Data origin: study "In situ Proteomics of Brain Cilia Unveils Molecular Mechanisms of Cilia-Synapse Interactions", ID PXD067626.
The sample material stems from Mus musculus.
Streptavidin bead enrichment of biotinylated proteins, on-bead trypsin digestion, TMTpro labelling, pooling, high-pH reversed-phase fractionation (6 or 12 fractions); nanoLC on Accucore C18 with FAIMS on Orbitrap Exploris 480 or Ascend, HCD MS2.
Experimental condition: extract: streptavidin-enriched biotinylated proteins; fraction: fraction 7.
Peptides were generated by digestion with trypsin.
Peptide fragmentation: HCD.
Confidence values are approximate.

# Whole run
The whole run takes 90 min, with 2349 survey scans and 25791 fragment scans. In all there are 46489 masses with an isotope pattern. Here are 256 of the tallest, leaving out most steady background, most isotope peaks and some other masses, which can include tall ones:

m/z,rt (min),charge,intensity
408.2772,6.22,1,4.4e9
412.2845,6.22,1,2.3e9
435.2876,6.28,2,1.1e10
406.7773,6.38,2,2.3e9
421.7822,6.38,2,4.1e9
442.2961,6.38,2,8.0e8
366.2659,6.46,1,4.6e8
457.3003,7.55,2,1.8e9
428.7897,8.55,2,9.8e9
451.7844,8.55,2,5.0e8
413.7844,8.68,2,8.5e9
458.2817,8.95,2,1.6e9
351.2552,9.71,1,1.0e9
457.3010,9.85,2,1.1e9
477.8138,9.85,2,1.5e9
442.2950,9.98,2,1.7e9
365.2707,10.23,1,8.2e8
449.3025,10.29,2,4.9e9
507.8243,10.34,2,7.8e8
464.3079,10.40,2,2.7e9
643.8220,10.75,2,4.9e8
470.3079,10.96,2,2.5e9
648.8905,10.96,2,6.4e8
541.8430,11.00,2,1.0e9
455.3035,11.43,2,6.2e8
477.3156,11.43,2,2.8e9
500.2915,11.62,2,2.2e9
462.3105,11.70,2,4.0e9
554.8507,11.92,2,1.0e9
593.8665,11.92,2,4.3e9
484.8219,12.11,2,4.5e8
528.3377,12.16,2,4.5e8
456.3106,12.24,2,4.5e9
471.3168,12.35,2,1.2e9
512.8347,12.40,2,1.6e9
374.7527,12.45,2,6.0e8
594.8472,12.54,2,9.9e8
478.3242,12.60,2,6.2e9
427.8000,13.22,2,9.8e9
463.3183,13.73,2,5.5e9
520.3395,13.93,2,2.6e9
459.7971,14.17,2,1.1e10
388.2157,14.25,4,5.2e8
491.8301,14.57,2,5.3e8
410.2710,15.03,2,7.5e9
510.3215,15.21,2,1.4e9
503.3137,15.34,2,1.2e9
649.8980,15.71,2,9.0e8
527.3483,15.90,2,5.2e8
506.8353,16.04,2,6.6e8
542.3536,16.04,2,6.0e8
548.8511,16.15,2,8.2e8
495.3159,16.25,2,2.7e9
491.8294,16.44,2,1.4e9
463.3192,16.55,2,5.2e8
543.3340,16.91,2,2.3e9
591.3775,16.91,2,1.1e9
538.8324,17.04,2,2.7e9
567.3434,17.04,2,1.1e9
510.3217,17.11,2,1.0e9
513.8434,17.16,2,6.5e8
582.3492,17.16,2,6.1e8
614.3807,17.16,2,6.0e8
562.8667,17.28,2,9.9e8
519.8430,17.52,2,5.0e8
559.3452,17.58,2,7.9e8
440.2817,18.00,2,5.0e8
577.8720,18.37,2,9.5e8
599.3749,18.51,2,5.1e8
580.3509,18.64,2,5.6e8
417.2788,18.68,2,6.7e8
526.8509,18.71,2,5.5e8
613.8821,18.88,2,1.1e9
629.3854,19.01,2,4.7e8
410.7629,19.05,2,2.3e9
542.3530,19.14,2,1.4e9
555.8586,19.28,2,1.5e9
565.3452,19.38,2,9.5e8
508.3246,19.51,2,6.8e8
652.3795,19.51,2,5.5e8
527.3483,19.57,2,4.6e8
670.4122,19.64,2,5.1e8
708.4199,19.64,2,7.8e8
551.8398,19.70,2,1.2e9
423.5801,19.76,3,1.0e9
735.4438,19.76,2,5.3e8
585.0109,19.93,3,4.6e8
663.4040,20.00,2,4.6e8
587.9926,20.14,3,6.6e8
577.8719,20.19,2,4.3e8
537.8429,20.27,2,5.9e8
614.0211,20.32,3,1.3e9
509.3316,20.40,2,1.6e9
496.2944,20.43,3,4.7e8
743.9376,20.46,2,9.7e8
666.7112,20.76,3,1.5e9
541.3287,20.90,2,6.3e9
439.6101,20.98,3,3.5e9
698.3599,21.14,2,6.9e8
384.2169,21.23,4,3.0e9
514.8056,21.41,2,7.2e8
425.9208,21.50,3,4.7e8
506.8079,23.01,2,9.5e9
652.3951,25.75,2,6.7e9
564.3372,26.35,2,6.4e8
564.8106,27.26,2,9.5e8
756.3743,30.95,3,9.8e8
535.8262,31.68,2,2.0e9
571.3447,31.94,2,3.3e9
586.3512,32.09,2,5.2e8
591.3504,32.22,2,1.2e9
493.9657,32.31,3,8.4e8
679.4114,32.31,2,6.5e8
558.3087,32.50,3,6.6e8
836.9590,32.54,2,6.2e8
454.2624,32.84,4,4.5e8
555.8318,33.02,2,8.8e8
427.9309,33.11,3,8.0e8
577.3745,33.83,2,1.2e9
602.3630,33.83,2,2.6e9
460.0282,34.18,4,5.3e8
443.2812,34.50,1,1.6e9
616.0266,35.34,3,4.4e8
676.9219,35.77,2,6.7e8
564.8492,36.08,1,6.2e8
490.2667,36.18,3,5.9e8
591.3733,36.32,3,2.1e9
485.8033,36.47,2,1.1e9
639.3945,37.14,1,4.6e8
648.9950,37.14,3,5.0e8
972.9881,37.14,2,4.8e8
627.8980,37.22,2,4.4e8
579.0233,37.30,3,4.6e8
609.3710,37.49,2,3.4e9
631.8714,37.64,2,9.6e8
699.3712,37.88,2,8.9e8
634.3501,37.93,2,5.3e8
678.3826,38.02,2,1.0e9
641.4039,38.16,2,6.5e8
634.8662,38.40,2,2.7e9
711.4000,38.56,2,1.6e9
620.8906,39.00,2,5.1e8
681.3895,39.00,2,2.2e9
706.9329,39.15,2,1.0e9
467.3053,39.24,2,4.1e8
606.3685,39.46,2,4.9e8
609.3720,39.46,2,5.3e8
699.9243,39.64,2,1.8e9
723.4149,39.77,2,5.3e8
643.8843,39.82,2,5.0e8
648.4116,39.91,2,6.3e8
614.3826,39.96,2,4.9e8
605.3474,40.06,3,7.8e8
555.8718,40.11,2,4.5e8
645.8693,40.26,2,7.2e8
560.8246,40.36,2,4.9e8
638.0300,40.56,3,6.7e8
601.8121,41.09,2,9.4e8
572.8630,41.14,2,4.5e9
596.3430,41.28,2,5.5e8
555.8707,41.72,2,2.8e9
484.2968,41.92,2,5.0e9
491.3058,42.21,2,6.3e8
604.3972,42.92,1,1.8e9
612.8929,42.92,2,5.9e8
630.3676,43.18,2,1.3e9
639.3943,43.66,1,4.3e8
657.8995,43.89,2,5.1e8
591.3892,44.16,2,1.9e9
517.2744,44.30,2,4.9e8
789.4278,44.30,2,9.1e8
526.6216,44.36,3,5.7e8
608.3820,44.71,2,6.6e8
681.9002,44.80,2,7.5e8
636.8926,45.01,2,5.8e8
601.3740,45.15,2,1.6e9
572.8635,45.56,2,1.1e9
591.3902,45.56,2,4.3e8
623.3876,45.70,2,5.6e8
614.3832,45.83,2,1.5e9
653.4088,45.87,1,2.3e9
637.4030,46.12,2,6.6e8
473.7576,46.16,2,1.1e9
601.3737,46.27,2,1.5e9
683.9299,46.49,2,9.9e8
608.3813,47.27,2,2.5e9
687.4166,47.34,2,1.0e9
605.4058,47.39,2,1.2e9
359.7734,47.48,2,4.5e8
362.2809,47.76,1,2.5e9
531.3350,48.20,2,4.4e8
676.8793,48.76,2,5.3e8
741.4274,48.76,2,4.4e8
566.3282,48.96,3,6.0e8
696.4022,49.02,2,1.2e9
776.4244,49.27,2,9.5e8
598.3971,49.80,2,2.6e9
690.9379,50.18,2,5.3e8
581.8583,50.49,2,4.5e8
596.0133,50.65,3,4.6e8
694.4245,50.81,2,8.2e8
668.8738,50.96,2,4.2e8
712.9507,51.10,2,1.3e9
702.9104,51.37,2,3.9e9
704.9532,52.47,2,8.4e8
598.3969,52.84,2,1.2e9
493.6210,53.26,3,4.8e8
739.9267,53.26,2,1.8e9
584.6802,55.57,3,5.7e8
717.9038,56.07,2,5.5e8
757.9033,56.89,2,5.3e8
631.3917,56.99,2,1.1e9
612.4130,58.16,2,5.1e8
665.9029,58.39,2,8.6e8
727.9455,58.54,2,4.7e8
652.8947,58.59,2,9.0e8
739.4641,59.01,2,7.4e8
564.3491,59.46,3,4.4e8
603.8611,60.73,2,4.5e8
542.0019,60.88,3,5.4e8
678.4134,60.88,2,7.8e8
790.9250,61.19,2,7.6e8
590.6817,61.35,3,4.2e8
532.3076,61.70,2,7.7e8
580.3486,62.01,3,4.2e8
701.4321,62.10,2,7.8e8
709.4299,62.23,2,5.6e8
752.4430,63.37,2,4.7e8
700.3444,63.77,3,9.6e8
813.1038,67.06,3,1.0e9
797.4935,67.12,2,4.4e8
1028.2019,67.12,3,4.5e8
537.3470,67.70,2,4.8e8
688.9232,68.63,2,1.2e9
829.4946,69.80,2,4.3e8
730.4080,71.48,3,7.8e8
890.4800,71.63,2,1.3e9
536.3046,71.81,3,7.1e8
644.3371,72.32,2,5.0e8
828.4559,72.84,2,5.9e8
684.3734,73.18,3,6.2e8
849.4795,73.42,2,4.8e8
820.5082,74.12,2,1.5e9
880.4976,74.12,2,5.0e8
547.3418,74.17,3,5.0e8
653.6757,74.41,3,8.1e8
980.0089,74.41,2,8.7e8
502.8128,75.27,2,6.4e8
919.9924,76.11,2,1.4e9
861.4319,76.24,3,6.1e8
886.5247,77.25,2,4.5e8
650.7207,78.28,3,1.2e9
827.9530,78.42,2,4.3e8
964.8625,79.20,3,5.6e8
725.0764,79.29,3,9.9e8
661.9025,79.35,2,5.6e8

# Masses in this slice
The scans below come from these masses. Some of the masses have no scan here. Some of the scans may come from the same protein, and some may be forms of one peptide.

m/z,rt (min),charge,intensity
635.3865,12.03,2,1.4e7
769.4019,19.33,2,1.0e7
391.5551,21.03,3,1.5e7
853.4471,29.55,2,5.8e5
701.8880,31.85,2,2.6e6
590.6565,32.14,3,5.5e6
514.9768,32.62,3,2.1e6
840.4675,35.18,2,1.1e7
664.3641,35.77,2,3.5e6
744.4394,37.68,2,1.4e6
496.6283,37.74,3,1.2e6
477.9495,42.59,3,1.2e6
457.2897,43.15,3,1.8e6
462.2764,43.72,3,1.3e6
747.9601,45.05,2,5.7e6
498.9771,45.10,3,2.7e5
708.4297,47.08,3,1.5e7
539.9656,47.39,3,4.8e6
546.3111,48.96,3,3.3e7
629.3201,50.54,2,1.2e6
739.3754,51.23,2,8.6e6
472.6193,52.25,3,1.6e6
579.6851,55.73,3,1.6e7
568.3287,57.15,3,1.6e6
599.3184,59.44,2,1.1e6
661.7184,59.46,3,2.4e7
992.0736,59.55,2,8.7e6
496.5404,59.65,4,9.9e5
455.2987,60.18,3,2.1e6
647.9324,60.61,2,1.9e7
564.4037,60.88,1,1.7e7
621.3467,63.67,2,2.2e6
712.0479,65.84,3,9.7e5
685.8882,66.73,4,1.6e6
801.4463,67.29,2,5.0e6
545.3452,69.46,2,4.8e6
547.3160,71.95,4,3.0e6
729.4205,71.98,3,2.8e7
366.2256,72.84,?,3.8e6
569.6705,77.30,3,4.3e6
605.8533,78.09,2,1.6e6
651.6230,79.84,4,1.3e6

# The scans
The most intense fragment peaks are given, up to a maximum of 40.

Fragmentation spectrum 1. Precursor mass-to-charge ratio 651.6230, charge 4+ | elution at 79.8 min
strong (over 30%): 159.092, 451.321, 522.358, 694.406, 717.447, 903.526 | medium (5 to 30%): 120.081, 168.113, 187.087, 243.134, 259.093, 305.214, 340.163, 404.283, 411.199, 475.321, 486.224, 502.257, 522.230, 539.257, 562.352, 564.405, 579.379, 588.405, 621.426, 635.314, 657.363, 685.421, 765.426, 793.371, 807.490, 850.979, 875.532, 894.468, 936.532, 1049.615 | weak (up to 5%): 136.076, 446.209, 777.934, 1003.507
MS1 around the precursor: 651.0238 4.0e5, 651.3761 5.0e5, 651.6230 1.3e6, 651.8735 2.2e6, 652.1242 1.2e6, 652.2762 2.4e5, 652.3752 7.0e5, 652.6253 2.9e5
Best match: (tmtpro)-VAIEWPGANAQLLEIDQK(tmtpro)
Posterior probability: 0.99
Fragment assignments: 451.32 [y1+], 579.38 [y2+], 694.41 [y3+], 807.49 [y4+], 936.53 [y5+], 1049.62 [y6+], 850.98 [y13++], 404.28 [b1+], 475.32 [b2+], 588.41 [b3+], 717.45 [b4+], 903.53 [b5+], 562.35 [y2-NH3+], 765.43 [y11-NH3++], 875.53 [a5+], 243.13 [internal-IE], 340.16 [internal-PGAN], 411.20 [internal-PGANA], 539.26 [internal-PGANAQ], 159.09 [imm(W)], 305.21 [tag ion]

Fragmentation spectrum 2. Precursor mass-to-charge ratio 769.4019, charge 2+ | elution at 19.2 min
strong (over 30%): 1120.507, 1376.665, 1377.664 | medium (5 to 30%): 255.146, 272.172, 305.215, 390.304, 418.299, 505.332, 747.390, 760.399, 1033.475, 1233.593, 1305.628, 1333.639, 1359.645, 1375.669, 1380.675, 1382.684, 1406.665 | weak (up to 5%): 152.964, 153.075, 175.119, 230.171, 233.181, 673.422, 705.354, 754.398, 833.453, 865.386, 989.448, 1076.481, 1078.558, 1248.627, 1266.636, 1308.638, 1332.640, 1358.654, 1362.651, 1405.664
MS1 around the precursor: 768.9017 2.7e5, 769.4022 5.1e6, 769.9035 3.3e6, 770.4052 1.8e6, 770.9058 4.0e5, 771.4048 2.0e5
Best match: (tmtpro)-LSPAC(cam)SGTSTPR
Posterior probability: 0.99
Fragment assignments: 175.12 [y1+], 272.17 [y2+], 705.35 [y7+], 865.39 [y8+], 1033.48 [y10+], 1120.51 [y11+], 418.30 [b1+], 505.33 [b2+], 673.42 [b4+], 833.45 [b5+], 1078.56 [b8+], 1266.64 [b10+], 255.15 [y2-NH3+], 1248.63 [b10-H2O+], 390.30 [a1+], 760.40 [prec-H2O++], 305.22 [tag ion]

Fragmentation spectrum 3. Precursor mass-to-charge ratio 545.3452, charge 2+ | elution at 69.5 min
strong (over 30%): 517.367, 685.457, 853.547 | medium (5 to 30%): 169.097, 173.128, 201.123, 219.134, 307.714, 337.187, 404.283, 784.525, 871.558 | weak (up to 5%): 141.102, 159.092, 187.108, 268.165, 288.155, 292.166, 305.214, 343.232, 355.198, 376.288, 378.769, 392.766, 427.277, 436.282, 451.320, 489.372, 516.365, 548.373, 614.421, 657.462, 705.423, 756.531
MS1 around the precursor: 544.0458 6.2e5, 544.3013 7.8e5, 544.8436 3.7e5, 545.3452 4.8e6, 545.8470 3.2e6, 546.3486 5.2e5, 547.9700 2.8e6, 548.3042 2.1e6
Best match: (tmtpro)-VIPAVSIS
Posterior probability: 0.99
Fragment assignments: 219.13 [y2+], 404.28 [b1+], 517.37 [b2+], 614.42 [b3+], 685.46 [b4+], 784.53 [b5+], 871.56 [b6+], 201.12 [y2-H2O+], 288.16 [y3-H2O+], 853.55 [b6-H2O+], 376.29 [a1+], 489.37 [a2+], 657.46 [a4+], 756.53 [a5+], 141.10 [internal-PA-CO], 169.10 [internal-PA], 187.11 [internal-VS], 268.17 [internal-PAV], 355.20 [internal-PAVS], 305.21 [tag ion]

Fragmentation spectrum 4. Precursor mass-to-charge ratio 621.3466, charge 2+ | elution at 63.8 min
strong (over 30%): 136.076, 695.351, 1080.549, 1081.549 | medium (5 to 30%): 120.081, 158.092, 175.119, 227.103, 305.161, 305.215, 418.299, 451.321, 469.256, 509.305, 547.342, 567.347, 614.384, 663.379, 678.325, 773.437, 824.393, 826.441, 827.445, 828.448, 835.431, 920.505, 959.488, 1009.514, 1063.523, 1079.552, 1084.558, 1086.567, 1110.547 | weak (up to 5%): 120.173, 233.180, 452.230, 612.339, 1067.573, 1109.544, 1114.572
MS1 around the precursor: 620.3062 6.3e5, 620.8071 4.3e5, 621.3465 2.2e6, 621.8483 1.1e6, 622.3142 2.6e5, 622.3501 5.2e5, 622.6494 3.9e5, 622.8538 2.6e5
Best match: (tmtpro)-LEPEFFR
Posterior probability: 0.99
Fragment assignments: 175.12 [y1+], 469.26 [y3+], 695.35 [y5+], 824.39 [y6+], 418.30 [b1+], 547.34 [b2+], 773.44 [b4+], 920.51 [b5+], 1067.57 [b6+], 158.09 [y1-NH3+], 305.16 [y2-NH3+], 452.23 [y3-NH3+], 678.33 [y5-NH3+], 612.34 [prec-H2O++], 120.08 [imm(F)], 305.22 [tag ion]

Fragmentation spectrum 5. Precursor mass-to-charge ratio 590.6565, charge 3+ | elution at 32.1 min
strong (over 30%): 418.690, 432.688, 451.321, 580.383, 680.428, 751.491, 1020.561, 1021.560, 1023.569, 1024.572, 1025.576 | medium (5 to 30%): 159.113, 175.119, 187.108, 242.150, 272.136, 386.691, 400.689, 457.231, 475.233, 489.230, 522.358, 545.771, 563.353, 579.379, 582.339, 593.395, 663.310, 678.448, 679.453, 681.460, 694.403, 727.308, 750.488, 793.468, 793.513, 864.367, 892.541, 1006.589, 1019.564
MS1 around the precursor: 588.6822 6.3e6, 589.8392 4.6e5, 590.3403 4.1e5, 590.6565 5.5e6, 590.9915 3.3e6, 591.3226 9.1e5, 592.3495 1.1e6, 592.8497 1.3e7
Best match: (tmtpro)-M(ox)C(cam)DHLISAAK(tmtpro)
Posterior probability: 0.99
Fragment assignments: 451.32 [y1+], 522.36 [y2+], 593.40 [y3+], 680.43 [y4+], 793.51 [y5+], 727.31 [b3+], 864.37 [b4+], 432.69 [b4++], 489.23 [b5++], 545.77 [b6++], 663.31 [b3-CH4SO+]

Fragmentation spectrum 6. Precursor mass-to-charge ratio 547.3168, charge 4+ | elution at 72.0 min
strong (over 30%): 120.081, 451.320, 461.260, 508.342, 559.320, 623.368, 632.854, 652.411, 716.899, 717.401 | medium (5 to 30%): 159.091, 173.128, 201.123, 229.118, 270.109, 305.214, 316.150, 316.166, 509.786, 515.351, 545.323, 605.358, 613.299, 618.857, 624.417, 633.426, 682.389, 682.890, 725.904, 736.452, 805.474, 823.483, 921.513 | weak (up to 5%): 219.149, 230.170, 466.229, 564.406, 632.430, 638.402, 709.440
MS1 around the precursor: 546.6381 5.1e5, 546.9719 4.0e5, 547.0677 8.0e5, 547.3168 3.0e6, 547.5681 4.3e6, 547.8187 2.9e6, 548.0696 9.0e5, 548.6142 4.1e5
Best match: (tmtpro)-PLHPGDPVFVSLDGK(tmtpro)
Posterior probability: 0.99
Fragment assignments: 451.32 [y1+], 508.34 [y2+], 623.37 [y3+], 736.45 [y4+], 823.48 [y5+], 515.35 [b2+], 652.41 [b3+], 921.51 [b6+], 461.26 [b6++], 509.79 [b7++], 559.32 [b8++], 632.85 [b9++], 682.39 [b10++], 725.90 [b11++], 605.36 [y3-H2O+], 805.47 [y5-H2O+], 716.90 [b11-H2O++], 624.42 [a3+], 173.13 [internal-SL-CO], 201.12 [internal-SL], 229.12 [internal-LD], 270.11 [internal-PGD], 316.15 [internal-SLD], 466.23 [internal-PGDPV], 613.30 [internal-PGDPVF], 120.08 [imm(F)], 305.21 [tag ion], 682.89 [b10++ iso1], 717.40 [b11-H2O++ iso1]

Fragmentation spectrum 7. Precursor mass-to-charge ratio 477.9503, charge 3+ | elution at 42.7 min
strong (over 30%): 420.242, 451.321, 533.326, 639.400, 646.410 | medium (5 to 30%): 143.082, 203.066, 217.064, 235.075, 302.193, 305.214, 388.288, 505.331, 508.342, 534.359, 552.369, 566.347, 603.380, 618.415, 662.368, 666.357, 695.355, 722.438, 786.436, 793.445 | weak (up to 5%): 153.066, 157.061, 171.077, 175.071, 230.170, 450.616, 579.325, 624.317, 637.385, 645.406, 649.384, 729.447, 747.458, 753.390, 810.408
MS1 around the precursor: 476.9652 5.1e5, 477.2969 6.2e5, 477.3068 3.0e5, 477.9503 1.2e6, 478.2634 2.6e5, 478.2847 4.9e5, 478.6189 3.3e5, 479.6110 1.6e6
Best match: (tmtpro)-DLLM(ox)STK(tmtpro)
Posterior probability: 0.99
Fragment assignments: 451.32 [y1+], 552.37 [y2+], 639.40 [y3+], 786.44 [y4+], 420.24 [b1+], 533.33 [b2+], 646.41 [b3+], 793.45 [b4+], 534.36 [y2-H2O+], 722.44 [y4-CH4SO+], 729.45 [b4-CH4SO+], 505.33 [a2+], 618.42 [a3+], 217.06 [internal-M(ox)S-H2O], 235.08 [internal-M(ox)S], 305.21 [tag ion]

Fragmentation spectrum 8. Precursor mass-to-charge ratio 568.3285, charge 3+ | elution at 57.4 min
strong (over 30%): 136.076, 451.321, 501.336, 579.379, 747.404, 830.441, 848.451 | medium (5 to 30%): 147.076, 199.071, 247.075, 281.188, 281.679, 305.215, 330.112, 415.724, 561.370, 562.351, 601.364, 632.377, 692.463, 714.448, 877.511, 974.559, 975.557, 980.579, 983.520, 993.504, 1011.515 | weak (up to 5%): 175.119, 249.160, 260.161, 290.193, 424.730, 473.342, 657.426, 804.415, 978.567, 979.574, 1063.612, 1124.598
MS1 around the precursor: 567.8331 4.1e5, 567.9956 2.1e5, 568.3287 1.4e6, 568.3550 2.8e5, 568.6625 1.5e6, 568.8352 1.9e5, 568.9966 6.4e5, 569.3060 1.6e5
Best match: (tmtpro)-PVMDTYIQK(tmtpro)
Posterior probability: 0.99
Fragment assignments: 451.32 [y1+], 579.38 [y2+], 290.19 [y2++], 692.46 [y3+], 501.34 [b2+], 632.38 [b3+], 747.40 [b4+], 848.45 [b5+], 1011.52 [b6+], 1124.60 [b7+], 561.37 [y2-H2O+], 562.35 [y2-NH3+], 281.68 [y2-NH3++], 830.44 [b5-H2O+], 993.50 [b6-H2O+], 473.34 [a2+], 983.52 [a6+], 247.08 [internal-MD], 136.08 [imm(Y)], 305.22 [tag ion]

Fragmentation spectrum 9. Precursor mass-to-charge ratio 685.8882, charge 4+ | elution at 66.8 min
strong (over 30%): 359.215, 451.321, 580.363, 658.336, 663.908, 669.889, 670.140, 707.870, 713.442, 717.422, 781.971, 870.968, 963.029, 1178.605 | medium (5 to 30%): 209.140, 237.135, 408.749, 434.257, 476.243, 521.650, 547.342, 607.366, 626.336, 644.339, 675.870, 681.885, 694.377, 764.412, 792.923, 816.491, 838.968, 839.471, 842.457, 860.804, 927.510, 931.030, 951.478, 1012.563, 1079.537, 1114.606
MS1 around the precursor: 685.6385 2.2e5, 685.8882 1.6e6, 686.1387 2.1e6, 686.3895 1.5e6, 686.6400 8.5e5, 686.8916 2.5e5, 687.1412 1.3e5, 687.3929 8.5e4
Best match: (tmtpro)-ELM(ox)QEQVHVLGVGLAVHEK(tmtpro)
Posterior probability: 0.99
Fragment assignments: 451.32 [y1+], 580.36 [y2+], 717.42 [y3+], 359.22 [y3++], 816.49 [y4+], 408.75 [y4++], 607.37 [y9++], 663.91 [y10++], 713.44 [y11++], 781.97 [y12++], 521.65 [y12+++], 434.26 [b1+], 547.34 [b2+], 694.38 [b3+], 951.48 [b5+], 1079.54 [b6+], 1178.61 [b7+], 658.34 [b8++], 707.87 [b9++], 764.41 [b10++], 792.92 [b11++], 842.46 [b12++], 870.97 [b13++], 927.51 [b14++], 963.03 [b15++], 1012.56 [b16++], 1114.61 [b7-CH4SO+], 669.89 [prec-CH4SO++++], 209.14 [internal-VH-CO], 237.14 [internal-VH], 670.14 [prec-CH4SO++++ iso1]

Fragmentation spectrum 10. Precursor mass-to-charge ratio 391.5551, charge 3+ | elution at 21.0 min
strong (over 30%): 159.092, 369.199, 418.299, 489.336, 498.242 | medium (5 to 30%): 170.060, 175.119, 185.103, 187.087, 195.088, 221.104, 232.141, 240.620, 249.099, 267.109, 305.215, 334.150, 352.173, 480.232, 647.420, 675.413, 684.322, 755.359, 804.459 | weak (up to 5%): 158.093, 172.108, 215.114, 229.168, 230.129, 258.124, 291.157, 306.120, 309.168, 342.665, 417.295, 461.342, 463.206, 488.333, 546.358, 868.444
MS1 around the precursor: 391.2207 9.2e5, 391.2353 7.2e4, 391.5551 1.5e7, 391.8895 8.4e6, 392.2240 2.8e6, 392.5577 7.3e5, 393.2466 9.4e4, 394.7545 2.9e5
Best match: (tmtpro)-LAWEHGR
Posterior probability: 0.99
Fragment assignments: 175.12 [y1+], 232.14 [y2+], 369.20 [y3+], 185.10 [y3++], 498.24 [y4+], 684.32 [y5+], 342.67 [y5++], 755.36 [y6+], 418.30 [b1+], 489.34 [b2+], 675.41 [b3+], 804.46 [b4+], 158.09 [y1-NH3+], 215.11 [y2-NH3+], 352.17 [y3-NH3+], 480.23 [y4-H2O+], 240.62 [y4-H2O++], 334.15 [y5-NH3++], 461.34 [a2+], 647.42 [a3+], 195.09 [internal-HG], 230.13 [internal-AW-CO], 249.10 [internal-EH-H2O], 258.12 [internal-AW], 267.11 [internal-EH], 159.09 [imm(W)], 305.22 [tag ion]

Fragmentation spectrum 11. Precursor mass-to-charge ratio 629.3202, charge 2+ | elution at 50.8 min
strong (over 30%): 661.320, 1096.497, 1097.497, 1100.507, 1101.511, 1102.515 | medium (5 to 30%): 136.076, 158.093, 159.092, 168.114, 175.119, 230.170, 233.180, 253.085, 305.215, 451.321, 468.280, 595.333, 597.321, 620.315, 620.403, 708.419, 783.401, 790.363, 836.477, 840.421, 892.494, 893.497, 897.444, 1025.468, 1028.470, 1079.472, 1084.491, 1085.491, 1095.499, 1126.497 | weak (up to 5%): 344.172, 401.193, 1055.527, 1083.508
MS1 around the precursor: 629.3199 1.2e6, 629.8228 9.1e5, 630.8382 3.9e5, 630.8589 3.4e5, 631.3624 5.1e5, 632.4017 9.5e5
Best match: (tmtpro)-YEWGGWR
Posterior probability: 0.99
Fragment assignments: 175.12 [y1+], 661.32 [y5+], 790.36 [y6+], 468.28 [b1+], 597.32 [b2+], 783.40 [b3+], 840.42 [b4+], 897.44 [b5+], 158.09 [y1-NH3+], 344.17 [y2-NH3+], 401.19 [y3-NH3+], 620.32 [prec-H2O++], 136.08 [imm(Y)], 159.09 [imm(W)], 305.22 [tag ion]

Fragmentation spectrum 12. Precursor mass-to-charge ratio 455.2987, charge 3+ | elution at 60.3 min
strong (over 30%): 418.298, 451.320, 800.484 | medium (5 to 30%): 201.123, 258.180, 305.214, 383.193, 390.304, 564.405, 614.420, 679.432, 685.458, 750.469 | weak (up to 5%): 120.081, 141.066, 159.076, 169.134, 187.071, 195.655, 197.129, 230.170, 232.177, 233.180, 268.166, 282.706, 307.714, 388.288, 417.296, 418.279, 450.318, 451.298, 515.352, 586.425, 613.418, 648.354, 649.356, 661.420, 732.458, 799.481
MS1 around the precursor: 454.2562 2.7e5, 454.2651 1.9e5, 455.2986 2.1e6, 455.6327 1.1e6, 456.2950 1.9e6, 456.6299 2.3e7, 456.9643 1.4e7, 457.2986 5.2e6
Best match: (tmtpro)-IPVADIK(tmtpro)
Posterior probability: 0.60
Runners-up: (tmtpro)-LPVADIK(tmtpro), probability 0.40
Fragment assignments (best match): 451.32 [y1+], 564.41 [y2+], 282.71 [y2++], 679.43 [y3+], 750.47 [y4+], 418.30 [b1+], 515.35 [b2+], 614.42 [b3+], 685.46 [b4+], 800.48 [b5+], 661.42 [y3-H2O+], 732.46 [y4-H2O+], 390.30 [a1+], 586.43 [a3+], 159.08 [internal-AD-CO], 169.13 [internal-PV-CO], 187.07 [internal-AD], 197.13 [internal-PV], 268.17 [internal-PVA], 383.19 [internal-PVAD], 305.21 [tag ion]

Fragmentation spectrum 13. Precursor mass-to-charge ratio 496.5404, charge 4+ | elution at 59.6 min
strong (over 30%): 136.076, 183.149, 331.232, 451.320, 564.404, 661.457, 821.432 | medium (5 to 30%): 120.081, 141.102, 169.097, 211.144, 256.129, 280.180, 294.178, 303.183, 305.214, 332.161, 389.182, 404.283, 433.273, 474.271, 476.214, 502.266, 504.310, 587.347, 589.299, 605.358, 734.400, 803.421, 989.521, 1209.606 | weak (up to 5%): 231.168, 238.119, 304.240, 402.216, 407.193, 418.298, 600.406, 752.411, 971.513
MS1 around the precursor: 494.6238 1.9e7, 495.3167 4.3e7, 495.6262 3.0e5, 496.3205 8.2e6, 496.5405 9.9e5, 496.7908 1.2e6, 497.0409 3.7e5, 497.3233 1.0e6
Best match: (tmtpro)-QATESPAYGIPLK(tmtpro)
Posterior probability: 0.99
Fragment assignments: 451.32 [y1+], 564.40 [y2+], 661.46 [y3+], 331.23 [y3++], 433.27 [b1+], 504.31 [b2+], 605.36 [b3+], 734.40 [b4+], 821.43 [b5+], 989.52 [b7+], 1209.61 [b9+], 587.35 [b3-H2O+], 803.42 [b5-H2O+], 971.51 [b7-H2O+], 141.10 [internal-PA-CO], 169.10 [internal-PA], 183.15 [internal-IP-CO], 211.14 [internal-IP], 238.12 [internal-SPA-H2O], 256.13 [internal-SPA], 332.16 [internal-PAY], 389.18 [internal-PAYG], 502.27 [internal-PAYGI], 136.08 [imm(Y)], 305.21 [tag ion]

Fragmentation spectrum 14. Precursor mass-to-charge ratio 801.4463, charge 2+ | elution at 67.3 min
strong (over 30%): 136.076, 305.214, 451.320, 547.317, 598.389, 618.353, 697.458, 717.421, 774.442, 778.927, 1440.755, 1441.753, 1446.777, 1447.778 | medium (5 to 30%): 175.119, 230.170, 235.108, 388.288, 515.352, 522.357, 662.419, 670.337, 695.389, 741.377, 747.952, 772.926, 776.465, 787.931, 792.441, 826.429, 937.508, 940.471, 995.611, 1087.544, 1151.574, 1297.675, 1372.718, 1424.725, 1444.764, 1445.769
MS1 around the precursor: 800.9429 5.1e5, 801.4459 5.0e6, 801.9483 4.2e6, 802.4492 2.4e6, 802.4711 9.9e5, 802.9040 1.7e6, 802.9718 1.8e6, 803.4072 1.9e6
Best match: (tmtpro)-PLFNMEDK(tmtpro)
Posterior probability: 0.99
Fragment assignments: 451.32 [y1+], 695.39 [y3+], 826.43 [y4+], 940.47 [y5+], 1087.54 [y6+], 515.35 [b2+], 662.42 [b3+], 776.47 [b4+], 1151.57 [b7+], 792.44 [prec-H2O++], 305.21 [tag ion]

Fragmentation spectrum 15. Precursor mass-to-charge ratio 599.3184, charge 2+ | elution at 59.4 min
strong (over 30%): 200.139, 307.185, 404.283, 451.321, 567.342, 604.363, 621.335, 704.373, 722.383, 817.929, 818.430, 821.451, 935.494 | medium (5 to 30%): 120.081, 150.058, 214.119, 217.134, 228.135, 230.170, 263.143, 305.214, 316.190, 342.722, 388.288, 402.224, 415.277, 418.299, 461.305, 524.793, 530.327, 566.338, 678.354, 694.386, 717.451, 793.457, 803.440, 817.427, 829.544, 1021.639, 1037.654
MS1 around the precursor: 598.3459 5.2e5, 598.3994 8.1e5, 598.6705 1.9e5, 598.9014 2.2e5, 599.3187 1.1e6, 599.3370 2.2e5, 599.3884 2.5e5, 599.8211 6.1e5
Best match: (tmtpro)-VGC(cam)TVNLM
Posterior probability: 0.99
Fragment assignments: 150.06 [y1+], 263.14 [y2+], 404.28 [b1+], 461.31 [b2+], 621.34 [b3+], 722.38 [b4+], 821.45 [b5+], 935.49 [b6+], 704.37 [b4-H2O+], 803.44 [b5-H2O+], 694.39 [a4+], 793.46 [a5+], 200.14 [internal-NL-CO], 214.12 [internal-VN], 228.14 [internal-NL], 305.21 [tag ion]

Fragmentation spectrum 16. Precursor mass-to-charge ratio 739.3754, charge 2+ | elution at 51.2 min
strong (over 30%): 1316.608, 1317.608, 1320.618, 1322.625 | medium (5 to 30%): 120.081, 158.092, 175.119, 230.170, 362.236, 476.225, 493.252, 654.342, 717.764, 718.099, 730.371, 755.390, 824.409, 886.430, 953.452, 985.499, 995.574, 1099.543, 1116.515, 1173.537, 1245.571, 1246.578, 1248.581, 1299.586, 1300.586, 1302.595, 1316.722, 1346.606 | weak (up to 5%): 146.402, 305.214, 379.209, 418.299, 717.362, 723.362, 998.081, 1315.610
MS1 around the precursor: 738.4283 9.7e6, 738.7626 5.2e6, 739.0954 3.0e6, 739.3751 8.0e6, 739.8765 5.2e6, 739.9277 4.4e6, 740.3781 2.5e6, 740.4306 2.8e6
Best match: (tmtpro)-GYETMVNFGR
Posterior probability: 0.99
Fragment assignments: 175.12 [y1+], 379.21 [y3+], 493.25 [y4+], 723.36 [y6+], 824.41 [y7+], 953.45 [y8+], 1116.52 [y9+], 362.24 [b1+], 654.34 [b3+], 755.39 [b4+], 886.43 [b5+], 985.50 [b6+], 1099.54 [b7+], 158.09 [y1-NH3+], 476.23 [y4-NH3+], 730.37 [prec-H2O++], 120.08 [imm(F)], 305.21 [tag ion]

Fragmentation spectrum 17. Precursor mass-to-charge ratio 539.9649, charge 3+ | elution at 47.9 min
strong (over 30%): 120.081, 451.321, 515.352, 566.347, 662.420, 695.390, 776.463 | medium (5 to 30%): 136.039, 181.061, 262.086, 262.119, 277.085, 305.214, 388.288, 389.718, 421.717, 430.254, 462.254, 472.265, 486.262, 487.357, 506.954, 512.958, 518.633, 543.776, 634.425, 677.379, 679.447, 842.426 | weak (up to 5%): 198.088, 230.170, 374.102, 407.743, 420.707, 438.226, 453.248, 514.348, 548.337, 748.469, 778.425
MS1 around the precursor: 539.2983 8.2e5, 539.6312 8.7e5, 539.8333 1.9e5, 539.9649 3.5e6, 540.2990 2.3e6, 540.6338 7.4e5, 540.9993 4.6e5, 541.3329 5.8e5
Relative to scan 14, this peptide measures about 15.99 Da heavier. The peaks in common include that scan's b2+, b3+, b4+, y1+ and y3+. Moved by the same mass: that scan's y4+ to 842.43.
Best match: (tmtpro)-PLFNM(ox)EDK(tmtpro)
Posterior probability: 0.99
Fragment assignments: 451.32 [y1+], 566.35 [y2+], 695.39 [y3+], 842.43 [y4+], 421.72 [y4++], 515.35 [b2+], 662.42 [b3+], 776.46 [b4+], 548.34 [y2-H2O+], 677.38 [y3-H2O+], 778.43 [y4-CH4SO+], 389.72 [y4-CH4SO++], 487.36 [a2+], 634.43 [a3+], 748.47 [a4+], 518.63 [prec-CH4SO+++], 262.09 [internal-NM(ox)], 262.12 [internal-FN], 277.09 [internal-M(ox)E], 120.08 [imm(F)], 305.21 [tag ion]

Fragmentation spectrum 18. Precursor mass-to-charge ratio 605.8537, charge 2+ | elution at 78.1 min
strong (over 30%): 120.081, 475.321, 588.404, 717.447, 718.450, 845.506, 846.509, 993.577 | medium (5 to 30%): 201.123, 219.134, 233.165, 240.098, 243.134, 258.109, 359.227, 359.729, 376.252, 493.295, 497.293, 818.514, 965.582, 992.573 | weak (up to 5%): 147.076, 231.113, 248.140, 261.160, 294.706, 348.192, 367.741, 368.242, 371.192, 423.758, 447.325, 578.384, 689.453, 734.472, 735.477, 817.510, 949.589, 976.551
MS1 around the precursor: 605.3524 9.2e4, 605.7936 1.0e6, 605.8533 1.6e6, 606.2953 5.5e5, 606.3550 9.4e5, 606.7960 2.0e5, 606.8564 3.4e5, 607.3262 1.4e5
Best match: (tmtpro)-AVLEQFLS
Posterior probability: 0.99
Fragment assignments: 219.13 [y2+], 376.25 [b1+], 475.32 [b2+], 588.40 [b3+], 717.45 [b4+], 845.51 [b5+], 992.57 [b6+], 201.12 [y2-H2O+], 348.19 [y3-H2O+], 447.33 [a2+], 689.45 [a4+], 817.51 [a5+], 233.17 [internal-FL-CO], 240.10 [internal-EQ-H2O], 243.13 [internal-LE], 258.11 [internal-EQ], 261.16 [internal-FL], 371.19 [internal-LEQ], 120.08 [imm(F)]

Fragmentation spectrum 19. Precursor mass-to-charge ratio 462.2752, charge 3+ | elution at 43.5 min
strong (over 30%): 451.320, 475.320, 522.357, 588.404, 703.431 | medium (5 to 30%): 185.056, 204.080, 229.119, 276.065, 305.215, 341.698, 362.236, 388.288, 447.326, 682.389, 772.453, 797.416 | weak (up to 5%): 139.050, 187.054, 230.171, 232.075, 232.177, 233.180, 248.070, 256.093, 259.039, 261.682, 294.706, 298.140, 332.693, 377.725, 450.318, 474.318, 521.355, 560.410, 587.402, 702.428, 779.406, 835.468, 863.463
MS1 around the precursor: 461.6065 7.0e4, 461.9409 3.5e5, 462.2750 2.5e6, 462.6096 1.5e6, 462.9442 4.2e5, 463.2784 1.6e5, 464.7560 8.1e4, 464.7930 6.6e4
Best match: (tmtpro)-GLLDC(cam)AK(tmtpro)
Posterior probability: 0.99
Fragment assignments: 451.32 [y1+], 522.36 [y2+], 261.68 [y2++], 682.39 [y3+], 341.70 [y3++], 797.42 [y4+], 362.24 [b1+], 475.32 [b2+], 588.40 [b3+], 703.43 [b4+], 863.46 [b5+], 779.41 [y4-H2O+], 447.33 [a2+], 560.41 [a3+], 835.47 [a5+], 204.08 [internal-C(cam)A-CO], 229.12 [internal-LD], 232.08 [internal-C(cam)A], 248.07 [internal-DC(cam)-CO], 276.07 [internal-DC(cam)], 305.22 [tag ion]

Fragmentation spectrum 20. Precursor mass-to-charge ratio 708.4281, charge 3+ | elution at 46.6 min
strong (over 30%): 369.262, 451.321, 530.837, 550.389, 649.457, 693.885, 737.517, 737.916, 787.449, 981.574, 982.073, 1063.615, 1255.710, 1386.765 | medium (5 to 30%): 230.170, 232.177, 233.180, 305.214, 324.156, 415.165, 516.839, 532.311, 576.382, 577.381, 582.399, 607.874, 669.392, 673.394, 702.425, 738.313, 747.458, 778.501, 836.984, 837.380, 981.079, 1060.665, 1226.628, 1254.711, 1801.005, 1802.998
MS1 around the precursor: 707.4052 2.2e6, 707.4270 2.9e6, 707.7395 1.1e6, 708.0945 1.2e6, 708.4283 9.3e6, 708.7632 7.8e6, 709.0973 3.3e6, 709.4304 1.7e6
Best match: (tmtpro)-K(tmtpro)PPEPGMEVVK(tmtpro)
Posterior probability: 0.99
Fragment assignments: 451.32 [y1+], 550.39 [y2+], 649.46 [y3+], 778.50 [y4+], 1063.62 [y7+], 532.31 [y7++], 1386.77 [y10+], 693.89 [y10++], 737.52 [b1+], 369.26 [b1++], 1060.67 [b4+], 530.84 [b4++], 607.87 [b6++], 673.39 [b7++], 737.92 [b8++], 787.45 [b9++], 836.98 [b10++], 702.43 [prec-H2O+++], 324.16 [internal-PPE], 415.17 [internal-EPGM], 305.21 [tag ion]

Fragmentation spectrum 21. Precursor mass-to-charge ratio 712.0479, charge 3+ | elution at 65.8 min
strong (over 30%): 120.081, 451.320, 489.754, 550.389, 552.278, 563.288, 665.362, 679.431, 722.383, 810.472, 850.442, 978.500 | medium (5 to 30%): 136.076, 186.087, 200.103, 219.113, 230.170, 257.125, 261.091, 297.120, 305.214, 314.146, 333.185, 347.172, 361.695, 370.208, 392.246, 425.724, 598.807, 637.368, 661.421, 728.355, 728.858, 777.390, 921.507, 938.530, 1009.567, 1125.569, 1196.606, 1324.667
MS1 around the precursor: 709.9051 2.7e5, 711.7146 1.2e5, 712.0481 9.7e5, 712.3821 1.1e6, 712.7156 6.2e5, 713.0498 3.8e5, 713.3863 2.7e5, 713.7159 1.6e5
Best match: (tmtpro)-SC(cam)IGQQFAQMEVK(tmtpro)
Posterior probability: 0.99
Fragment assignments: 451.32 [y1+], 550.39 [y2+], 679.43 [y3+], 810.47 [y4+], 938.53 [y5+], 1009.57 [y6+], 392.25 [b1+], 552.28 [b2+], 665.36 [b3+], 722.38 [b4+], 850.44 [b5+], 978.50 [b6+], 1125.57 [b7+], 1196.61 [b8+], 1324.67 [b9+], 661.42 [y3-H2O+], 921.51 [y5-NH3+], 637.37 [a3+], 186.09 [internal-GQ], 200.10 [internal-AQ], 219.11 [internal-FA], 257.13 [internal-QQ], 261.09 [internal-ME], 314.15 [internal-GQQ], 347.17 [internal-QFA], 120.08 [imm(F)], 305.21 [tag ion]

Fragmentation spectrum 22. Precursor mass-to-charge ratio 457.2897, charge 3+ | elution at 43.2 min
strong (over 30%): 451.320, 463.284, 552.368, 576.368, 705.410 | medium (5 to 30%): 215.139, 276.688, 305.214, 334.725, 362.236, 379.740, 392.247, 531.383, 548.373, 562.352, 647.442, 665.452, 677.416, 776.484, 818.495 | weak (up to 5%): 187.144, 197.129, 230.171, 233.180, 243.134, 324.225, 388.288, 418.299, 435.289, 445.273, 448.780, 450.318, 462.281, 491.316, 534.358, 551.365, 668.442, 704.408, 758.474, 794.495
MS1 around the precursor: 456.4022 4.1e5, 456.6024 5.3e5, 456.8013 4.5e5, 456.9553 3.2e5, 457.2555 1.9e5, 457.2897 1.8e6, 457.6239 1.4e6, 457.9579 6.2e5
Best match: (tmtpro)-SAIELTK(tmtpro)
Posterior probability: 0.99
Fragment assignments: 451.32 [y1+], 552.37 [y2+], 276.69 [y2++], 665.45 [y3+], 794.50 [y4+], 392.25 [b1+], 463.28 [b2+], 576.37 [b3+], 705.41 [b4+], 818.50 [b5+], 534.36 [y2-H2O+], 647.44 [y3-H2O+], 324.23 [y3-H2O++], 776.48 [y4-H2O+], 445.27 [b2-H2O+], 435.29 [a2+], 548.37 [a3+], 677.42 [a4+], 187.14 [internal-LT-CO], 197.13 [internal-LT-H2O], 215.14 [internal-LT], 243.13 [internal-IE], 305.21 [tag ion]

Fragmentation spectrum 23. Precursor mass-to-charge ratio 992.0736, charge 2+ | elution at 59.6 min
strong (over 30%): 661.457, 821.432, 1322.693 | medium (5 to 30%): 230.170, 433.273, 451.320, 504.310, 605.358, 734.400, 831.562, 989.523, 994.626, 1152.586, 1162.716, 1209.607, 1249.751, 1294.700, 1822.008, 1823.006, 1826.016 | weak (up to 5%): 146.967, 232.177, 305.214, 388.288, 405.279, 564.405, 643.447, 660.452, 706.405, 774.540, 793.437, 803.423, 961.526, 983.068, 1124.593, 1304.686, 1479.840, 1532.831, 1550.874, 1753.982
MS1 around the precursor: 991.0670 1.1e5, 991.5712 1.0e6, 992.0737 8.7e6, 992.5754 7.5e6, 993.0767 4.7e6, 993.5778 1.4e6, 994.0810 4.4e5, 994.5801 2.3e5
Same neutral mass as scan 13, in a different charge state and at about the same time. Recurring here: scan 13's b3+, b4+, b5+, b7+, b9+, y1+, y2+ and y3+.
Best match: (tmtpro)-QATESPAYGIPLK(tmtpro)
Posterior probability: 0.99
Fragment assignments: 451.32 [y1+], 564.41 [y2+], 661.46 [y3+], 774.54 [y4+], 831.56 [y5+], 994.63 [y6+], 1162.72 [y8+], 1249.75 [y9+], 1479.84 [y11+], 1550.87 [y12+], 433.27 [b1+], 504.31 [b2+], 605.36 [b3+], 734.40 [b4+], 821.43 [b5+], 989.52 [b7+], 1152.59 [b8+], 1209.61 [b9+], 1322.69 [b10+], 1532.83 [b12+], 643.45 [y3-H2O+], 803.42 [b5-H2O+], 1304.69 [b10-H2O+], 405.28 [a1+], 706.41 [a4+], 793.44 [a5+], 961.53 [a7+], 1124.59 [a8+], 1294.70 [a10+], 983.07 [prec-H2O++], 305.21 [tag ion]

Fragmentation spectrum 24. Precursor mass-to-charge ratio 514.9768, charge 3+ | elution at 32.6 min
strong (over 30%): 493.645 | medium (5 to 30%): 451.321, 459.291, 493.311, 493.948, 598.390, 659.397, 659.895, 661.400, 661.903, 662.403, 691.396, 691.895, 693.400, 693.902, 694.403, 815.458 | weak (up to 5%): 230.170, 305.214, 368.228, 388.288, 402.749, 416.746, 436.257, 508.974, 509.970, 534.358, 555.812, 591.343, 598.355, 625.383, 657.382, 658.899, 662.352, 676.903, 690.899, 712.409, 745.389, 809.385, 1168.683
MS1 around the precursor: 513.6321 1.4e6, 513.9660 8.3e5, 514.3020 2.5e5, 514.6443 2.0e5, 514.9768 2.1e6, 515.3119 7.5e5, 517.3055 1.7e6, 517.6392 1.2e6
Best match: (tmtpro)-RLEEIM(ox)K(tmtpro)
Posterior probability: 0.85
Fragment assignments: 451.32 [y1+], 598.36 [y2+], 416.75 [b4++], 534.36 [y2-CH4SO+], 694.40 [y3-NH3+], 815.46 [b4-NH3+], 493.65 [prec-CH4SO+++], 508.97 [prec-H2O+++], 305.21 [tag ion]

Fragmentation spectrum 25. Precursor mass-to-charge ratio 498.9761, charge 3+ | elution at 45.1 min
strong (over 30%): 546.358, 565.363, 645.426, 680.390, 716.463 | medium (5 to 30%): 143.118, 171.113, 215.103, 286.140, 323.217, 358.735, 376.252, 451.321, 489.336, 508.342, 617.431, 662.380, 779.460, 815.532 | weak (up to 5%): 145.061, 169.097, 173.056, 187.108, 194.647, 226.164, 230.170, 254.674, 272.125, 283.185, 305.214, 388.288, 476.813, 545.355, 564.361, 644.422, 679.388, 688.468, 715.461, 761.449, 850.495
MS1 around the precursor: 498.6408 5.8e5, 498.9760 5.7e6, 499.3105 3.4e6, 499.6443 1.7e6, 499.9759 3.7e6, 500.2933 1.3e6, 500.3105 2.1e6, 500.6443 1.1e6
Best match: (tmtpro)-ALGVAVDGGK(tmtpro)
Posterior probability: 0.99
Fragment assignments: 451.32 [y1+], 226.16 [y1++], 508.34 [y2+], 254.67 [y2++], 565.36 [y3+], 283.19 [y3++], 680.39 [y4+], 779.46 [y5+], 850.50 [y6+], 376.25 [b1+], 489.34 [b2+], 546.36 [b3+], 645.43 [b4+], 716.46 [b5+], 815.53 [b6+], 662.38 [y4-H2O+], 761.45 [y5-H2O+], 617.43 [a4+], 688.47 [a5+], 143.12 [internal-LG-CO], 145.06 [internal-DG-CO], 171.11 [internal-LG], 173.06 [internal-DG], 187.11 [internal-VD-CO], 215.10 [internal-VD], 272.13 [internal-VDG], 286.14 [internal-AVD], 305.21 [tag ion]

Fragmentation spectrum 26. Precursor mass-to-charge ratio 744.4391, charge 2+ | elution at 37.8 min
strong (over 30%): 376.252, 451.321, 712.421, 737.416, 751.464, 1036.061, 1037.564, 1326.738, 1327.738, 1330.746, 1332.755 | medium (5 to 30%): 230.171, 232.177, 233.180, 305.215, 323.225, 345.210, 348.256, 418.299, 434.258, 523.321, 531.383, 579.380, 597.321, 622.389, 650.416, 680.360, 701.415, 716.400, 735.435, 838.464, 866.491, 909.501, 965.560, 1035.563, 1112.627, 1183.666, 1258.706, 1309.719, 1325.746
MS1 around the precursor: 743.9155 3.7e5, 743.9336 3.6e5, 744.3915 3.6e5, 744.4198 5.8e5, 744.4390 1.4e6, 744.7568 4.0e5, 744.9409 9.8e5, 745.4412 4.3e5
Best match: (tmtpro)-AFVDTAQK(tmtpro)
Posterior probability: 0.99
Fragment assignments: 451.32 [y1+], 579.38 [y2+], 650.42 [y3+], 751.46 [y4+], 866.49 [y5+], 965.56 [y6+], 1112.63 [y7+], 376.25 [b1+], 523.32 [b2+], 622.39 [b3+], 737.42 [b4+], 838.46 [b5+], 909.50 [b6+], 1037.56 [b7+], 348.26 [a1+], 735.44 [prec-H2O++], 305.22 [tag ion]

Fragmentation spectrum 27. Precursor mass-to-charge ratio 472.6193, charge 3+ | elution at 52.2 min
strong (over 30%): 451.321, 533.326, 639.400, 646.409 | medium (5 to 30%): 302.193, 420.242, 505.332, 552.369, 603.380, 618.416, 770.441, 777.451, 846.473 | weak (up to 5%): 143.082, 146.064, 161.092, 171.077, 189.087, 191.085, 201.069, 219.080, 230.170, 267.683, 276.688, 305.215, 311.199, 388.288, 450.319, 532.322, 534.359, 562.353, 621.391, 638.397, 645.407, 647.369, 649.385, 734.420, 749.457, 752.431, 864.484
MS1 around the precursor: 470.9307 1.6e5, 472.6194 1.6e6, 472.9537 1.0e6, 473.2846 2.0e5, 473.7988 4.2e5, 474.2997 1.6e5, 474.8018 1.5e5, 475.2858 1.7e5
Relative to scan 7, this peptide measures about 15.99 Da lighter. The peaks in common include scan 7's b1+, b2+, b3+, y1+, y2+ and y3+. Shifted by that mass: scan 7's b4+ to 777.45, y4+ to 770.44.
Best match: (tmtpro)-DLLMSTK(tmtpro)
Posterior probability: 0.99
Fragment assignments: 451.32 [y1+], 552.37 [y2+], 276.69 [y2++], 639.40 [y3+], 770.44 [y4+], 420.24 [b1+], 533.33 [b2+], 646.41 [b3+], 777.45 [b4+], 864.48 [b5+], 534.36 [y2-H2O+], 267.68 [y2-H2O++], 621.39 [y3-H2O+], 311.20 [y3-H2O++], 752.43 [y4-H2O+], 846.47 [b5-H2O+], 505.33 [a2+], 618.42 [a3+], 749.46 [a4+], 161.09 [internal-ST-CO], 171.08 [internal-ST-H2O], 189.09 [internal-ST], 191.09 [internal-MS-CO], 201.07 [internal-MS-H2O], 219.08 [internal-MS], 305.22 [tag ion]

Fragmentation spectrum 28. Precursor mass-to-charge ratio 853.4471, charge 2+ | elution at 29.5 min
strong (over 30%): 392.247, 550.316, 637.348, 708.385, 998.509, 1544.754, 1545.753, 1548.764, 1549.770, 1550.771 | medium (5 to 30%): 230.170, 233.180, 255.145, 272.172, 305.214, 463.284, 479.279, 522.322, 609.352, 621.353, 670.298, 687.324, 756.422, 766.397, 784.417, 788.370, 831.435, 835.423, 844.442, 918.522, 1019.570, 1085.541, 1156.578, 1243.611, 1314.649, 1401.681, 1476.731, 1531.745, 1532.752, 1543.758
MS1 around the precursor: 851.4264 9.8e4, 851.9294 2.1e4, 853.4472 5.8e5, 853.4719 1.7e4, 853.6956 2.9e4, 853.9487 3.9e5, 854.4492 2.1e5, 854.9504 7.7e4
Best match: (tmtpro)-SASASPLTPC(cam)SAPR
Posterior probability: 0.99
Fragment assignments: 272.17 [y2+], 687.32 [y6+], 788.37 [y7+], 998.51 [y9+], 1085.54 [y10+], 1156.58 [y11+], 1243.61 [y12+], 1314.65 [y13+], 392.25 [b1+], 463.28 [b2+], 550.32 [b3+], 621.35 [b4+], 708.39 [b5+], 918.52 [b7+], 1019.57 [b8+], 255.15 [y2-NH3+], 670.30 [y6-NH3+], 522.32 [a3+], 844.44 [prec-H2O++], 305.21 [tag ion]

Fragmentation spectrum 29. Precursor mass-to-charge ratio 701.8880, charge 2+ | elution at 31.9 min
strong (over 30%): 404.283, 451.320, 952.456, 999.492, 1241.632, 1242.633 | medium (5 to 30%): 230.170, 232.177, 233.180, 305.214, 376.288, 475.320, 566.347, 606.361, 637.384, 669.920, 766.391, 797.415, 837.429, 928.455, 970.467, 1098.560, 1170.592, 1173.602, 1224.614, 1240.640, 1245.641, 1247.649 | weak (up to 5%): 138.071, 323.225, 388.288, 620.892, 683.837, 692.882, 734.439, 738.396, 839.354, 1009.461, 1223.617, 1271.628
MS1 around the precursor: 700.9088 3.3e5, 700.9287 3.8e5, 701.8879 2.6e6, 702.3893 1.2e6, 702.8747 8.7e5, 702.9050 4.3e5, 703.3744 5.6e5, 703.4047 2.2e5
Best match: (tmtpro)-VAMC(cam)ADK(tmtpro)
Posterior probability: 0.99
Fragment assignments: 451.32 [y1+], 566.35 [y2+], 637.38 [y3+], 797.42 [y4+], 928.46 [y5+], 999.49 [y6+], 404.28 [b1+], 475.32 [b2+], 606.36 [b3+], 766.39 [b4+], 837.43 [b5+], 952.46 [b6+], 376.29 [a1+], 738.40 [a4+], 692.88 [prec-H2O++], 305.21 [tag ion]

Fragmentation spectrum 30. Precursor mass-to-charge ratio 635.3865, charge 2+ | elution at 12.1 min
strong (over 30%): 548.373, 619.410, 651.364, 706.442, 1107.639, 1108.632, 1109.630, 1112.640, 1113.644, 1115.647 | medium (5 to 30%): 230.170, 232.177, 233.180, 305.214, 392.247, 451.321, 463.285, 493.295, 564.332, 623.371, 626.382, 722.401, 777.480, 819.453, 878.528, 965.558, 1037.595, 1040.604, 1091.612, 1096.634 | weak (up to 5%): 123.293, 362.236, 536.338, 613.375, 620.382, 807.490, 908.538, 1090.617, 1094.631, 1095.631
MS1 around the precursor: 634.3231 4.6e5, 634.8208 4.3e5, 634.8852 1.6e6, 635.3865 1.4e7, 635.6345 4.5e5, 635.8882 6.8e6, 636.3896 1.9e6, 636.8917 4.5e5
Best match: (tmtpro)-GTTASPK(tmtpro)
Posterior probability: 0.75
Runners-up: (tmtpro)-GTTSAPK(tmtpro), probability 0.20
Fragment assignments (best match): 451.32 [y1+], 548.37 [y2+], 706.44 [y4+], 807.49 [y5+], 908.54 [y6+], 362.24 [b1+], 463.29 [b2+], 564.33 [b3+], 722.40 [b5+], 819.45 [b6+], 536.34 [a3+], 626.38 [prec-H2O++], 305.21 [tag ion]

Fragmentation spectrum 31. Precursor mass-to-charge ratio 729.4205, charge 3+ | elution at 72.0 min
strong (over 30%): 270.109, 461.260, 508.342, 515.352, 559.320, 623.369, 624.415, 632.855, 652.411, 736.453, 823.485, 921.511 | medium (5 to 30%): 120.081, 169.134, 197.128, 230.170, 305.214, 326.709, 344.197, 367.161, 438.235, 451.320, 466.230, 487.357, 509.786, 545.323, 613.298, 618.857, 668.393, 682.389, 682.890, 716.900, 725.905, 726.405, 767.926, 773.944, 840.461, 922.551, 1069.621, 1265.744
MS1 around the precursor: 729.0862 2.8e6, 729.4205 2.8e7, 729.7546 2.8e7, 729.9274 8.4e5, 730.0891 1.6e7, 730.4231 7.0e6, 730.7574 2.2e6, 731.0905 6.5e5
The same neutral mass as scan 6, at another charge and at about the same time. Shared peaks include scan 6's b9++, b10++, b11++, y1+, y2+, y3+, y4+ and y5+.
Best match: (tmtpro)-PLHPGDPVFVSLDGK(tmtpro)
Posterior probability: 0.99
Fragment assignments: 451.32 [y1+], 508.34 [y2+], 623.37 [y3+], 736.45 [y4+], 823.49 [y5+], 922.55 [y6+], 1069.62 [y7+], 1265.74 [y9+], 767.93 [y12++], 515.35 [b2+], 652.41 [b3+], 326.71 [b3++], 921.51 [b6+], 461.26 [b6++], 509.79 [b7++], 559.32 [b8++], 632.86 [b9++], 682.39 [b10++], 725.91 [b11++], 716.90 [b11-H2O++], 487.36 [a2+], 624.42 [a3+], 169.13 [internal-PV-CO], 197.13 [internal-PV], 270.11 [internal-PGD], 344.20 [internal-PVF], 367.16 [internal-PGDP], 466.23 [internal-PGDPV], 613.30 [internal-PGDPVF], 120.08 [imm(F)], 305.21 [tag ion], 682.89 [b10++ iso1], 726.41 [b11++ iso1]

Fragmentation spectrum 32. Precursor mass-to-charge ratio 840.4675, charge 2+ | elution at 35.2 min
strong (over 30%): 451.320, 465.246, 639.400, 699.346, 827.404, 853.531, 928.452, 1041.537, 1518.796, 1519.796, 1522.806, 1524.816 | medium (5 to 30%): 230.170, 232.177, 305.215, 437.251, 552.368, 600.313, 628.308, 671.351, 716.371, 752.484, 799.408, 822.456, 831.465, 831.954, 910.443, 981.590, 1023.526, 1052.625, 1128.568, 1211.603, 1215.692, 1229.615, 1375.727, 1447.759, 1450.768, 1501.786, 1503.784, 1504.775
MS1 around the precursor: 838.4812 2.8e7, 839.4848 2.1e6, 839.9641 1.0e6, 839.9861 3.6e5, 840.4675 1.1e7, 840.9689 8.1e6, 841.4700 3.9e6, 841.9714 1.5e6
Best match: (tmtpro)-C(cam)YAQTISTK(tmtpro)
Posterior probability: 0.99
Fragment assignments: 451.32 [y1+], 552.37 [y2+], 639.40 [y3+], 752.48 [y4+], 853.53 [y5+], 981.59 [y6+], 1052.63 [y7+], 1215.69 [y8+], 465.25 [b1+], 628.31 [b2+], 699.35 [b3+], 827.40 [b4+], 928.45 [b5+], 1041.54 [b6+], 1128.57 [b7+], 1229.62 [b8+], 910.44 [b5-H2O+], 1023.53 [b6-H2O+], 1211.60 [b8-H2O+], 437.25 [a1+], 600.31 [a2+], 671.35 [a3+], 799.41 [a4+], 831.47 [prec-H2O++], 831.95 [prec-NH3++], 305.22 [tag ion]

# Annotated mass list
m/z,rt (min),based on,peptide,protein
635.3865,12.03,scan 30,(tmtpro)-GTTASPK(tmtpro) (uncertain),"Map7d1, if the peptide is right"
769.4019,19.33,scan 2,(tmtpro)-LSPAC(cam)SGTSTPR,Dock3
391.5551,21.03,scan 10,(tmtpro)-LAWEHGR,Dock3
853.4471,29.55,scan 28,(tmtpro)-SASASPLTPC(cam)SAPR,Map7d1
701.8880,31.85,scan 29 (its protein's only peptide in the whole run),(tmtpro)-VAMC(cam)ADK(tmtpro),Sos1 (rests on one peptide)
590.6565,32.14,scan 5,(tmtpro)-M(ox)C(cam)DHLISAAK(tmtpro),Nbea
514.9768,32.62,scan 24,(tmtpro)-RLEEIM(ox)K(tmtpro),Map7d1 (or a close relative)
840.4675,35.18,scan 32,(tmtpro)-C(cam)YAQTISTK(tmtpro),Auh
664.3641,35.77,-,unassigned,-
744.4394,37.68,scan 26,(tmtpro)-AFVDTAQK(tmtpro),Blmh
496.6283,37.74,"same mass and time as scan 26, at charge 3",(tmtpro)-AFVDTAQK(tmtpro),Blmh
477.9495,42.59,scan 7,(tmtpro)-DLLM(ox)STK(tmtpro),Nbea
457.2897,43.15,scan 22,(tmtpro)-SAIELTK(tmtpro),Elmo2
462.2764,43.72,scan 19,(tmtpro)-GLLDC(cam)AK(tmtpro),Slc25a23
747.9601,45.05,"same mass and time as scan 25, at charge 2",(tmtpro)-ALGVAVDGGK(tmtpro),Pfas
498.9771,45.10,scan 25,(tmtpro)-ALGVAVDGGK(tmtpro),Pfas
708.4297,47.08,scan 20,(tmtpro)-K(tmtpro)PPEPGMEVVK(tmtpro),Pfas
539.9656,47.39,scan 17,(tmtpro)-PLFNM(ox)EDK(tmtpro),Blmh
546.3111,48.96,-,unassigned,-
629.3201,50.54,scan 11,(tmtpro)-YEWGGWR,Nbea (or a close relative)
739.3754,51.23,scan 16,(tmtpro)-GYETMVNFGR,Reep3
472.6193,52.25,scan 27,(tmtpro)-DLLMSTK(tmtpro),Nbea
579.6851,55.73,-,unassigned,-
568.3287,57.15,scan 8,(tmtpro)-PVMDTYIQK(tmtpro),Dock3
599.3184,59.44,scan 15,(tmtpro)-VGC(cam)TVNLM,Dock3
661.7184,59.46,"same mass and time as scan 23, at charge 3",(tmtpro)-QATESPAYGIPLK(tmtpro),Reep3
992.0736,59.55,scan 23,(tmtpro)-QATESPAYGIPLK(tmtpro),Reep3
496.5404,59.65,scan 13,(tmtpro)-QATESPAYGIPLK(tmtpro),Reep3
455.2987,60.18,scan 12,(tmtpro)-IPVADIK(tmtpro) (I or L uncertain),Elmo2 (or a close relative)
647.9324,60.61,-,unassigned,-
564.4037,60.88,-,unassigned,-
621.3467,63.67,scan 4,(tmtpro)-LEPEFFR,Dock3 (or a close relative)
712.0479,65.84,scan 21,(tmtpro)-SC(cam)IGQQFAQMEVK(tmtpro),Cyp46a1
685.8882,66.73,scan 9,(tmtpro)-ELM(ox)QEQVHVLGVGLAVHEK(tmtpro),Dock3
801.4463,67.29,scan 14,(tmtpro)-PLFNMEDK(tmtpro),Blmh
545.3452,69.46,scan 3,(tmtpro)-VIPAVSIS,Slc25a23 (or a close relative)
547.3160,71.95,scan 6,(tmtpro)-PLHPGDPVFVSLDGK(tmtpro),Aspa
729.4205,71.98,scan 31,(tmtpro)-PLHPGDPVFVSLDGK(tmtpro),Aspa
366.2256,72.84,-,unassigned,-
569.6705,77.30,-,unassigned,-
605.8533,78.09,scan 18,(tmtpro)-AVLEQFLS,Nbea
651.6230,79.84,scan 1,(tmtpro)-VAIEWPGANAQLLEIDQK(tmtpro),Elmo2

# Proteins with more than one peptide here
- Scans 1, 12 and 22: 3 peptides of Engulfment and cell motility protein 2 (Elmo2, Q8BHL5). These scans cover residues 10-27, 421-427 and 613-619 of its 732 residues. 1 of the peptides could also come from a close relative.
- Scans 2, 4, 8, 9, 10 and 15: 6 peptides of Dedicator of cytokinesis protein 3 (Dock3, Q8CIQ7). These scans cover residues 683-691, 1214-1221, 1347-1353, 1581-1599, 1633-1644 and 2018-2024 of its 2027 residues. 1 of the peptides could also come from a close relative.
- Scans 3 and 19: 2 peptides of Mitochondrial adenyl nucleotide antiporter SLC25A23 (Slc25a23, Q6GQS1). These scans cover residues 316-322 and 444-451 of its 467 residues. 1 of the peptides could also come from a close relative.
- Scans 5, 7, 11, 18 and 27: 4 peptides of Neurobeachin (Nbea, Q9EPN1). These scans cover residues 559-566, 920-926, 1016-1022 and 2010-2019 of its 2936 residues. 1 of the peptides could also come from a close relative.
- Scans 13, 16 and 23: 2 peptides of Receptor expression-enhancing protein 3 (Reep3, Q99KK1). These scans cover residues 114-123 and 182-194 of its 254 residues.
- Scans 14, 17 and 26: 2 peptides of Bleomycin hydrolase (Blmh, Q8R016). These scans cover residues 117-124 and 260-267 of its 455 residues.
- Scans 20 and 25: 2 peptides of Phosphoribosylformylglycinamidine synthase (Pfas, Q5SUR0). These scans cover residues 441-451 and 793-802 of its 1337 residues.
- Scans 24 and 28: 2 peptides of MAP7 domain-containing protein 1 (Map7d1, A2AJI0). These scans cover residues 366-379 and 717-723 of its 846 residues. 1 of the peptides could also come from a close relative. Scan 30 may belong here too.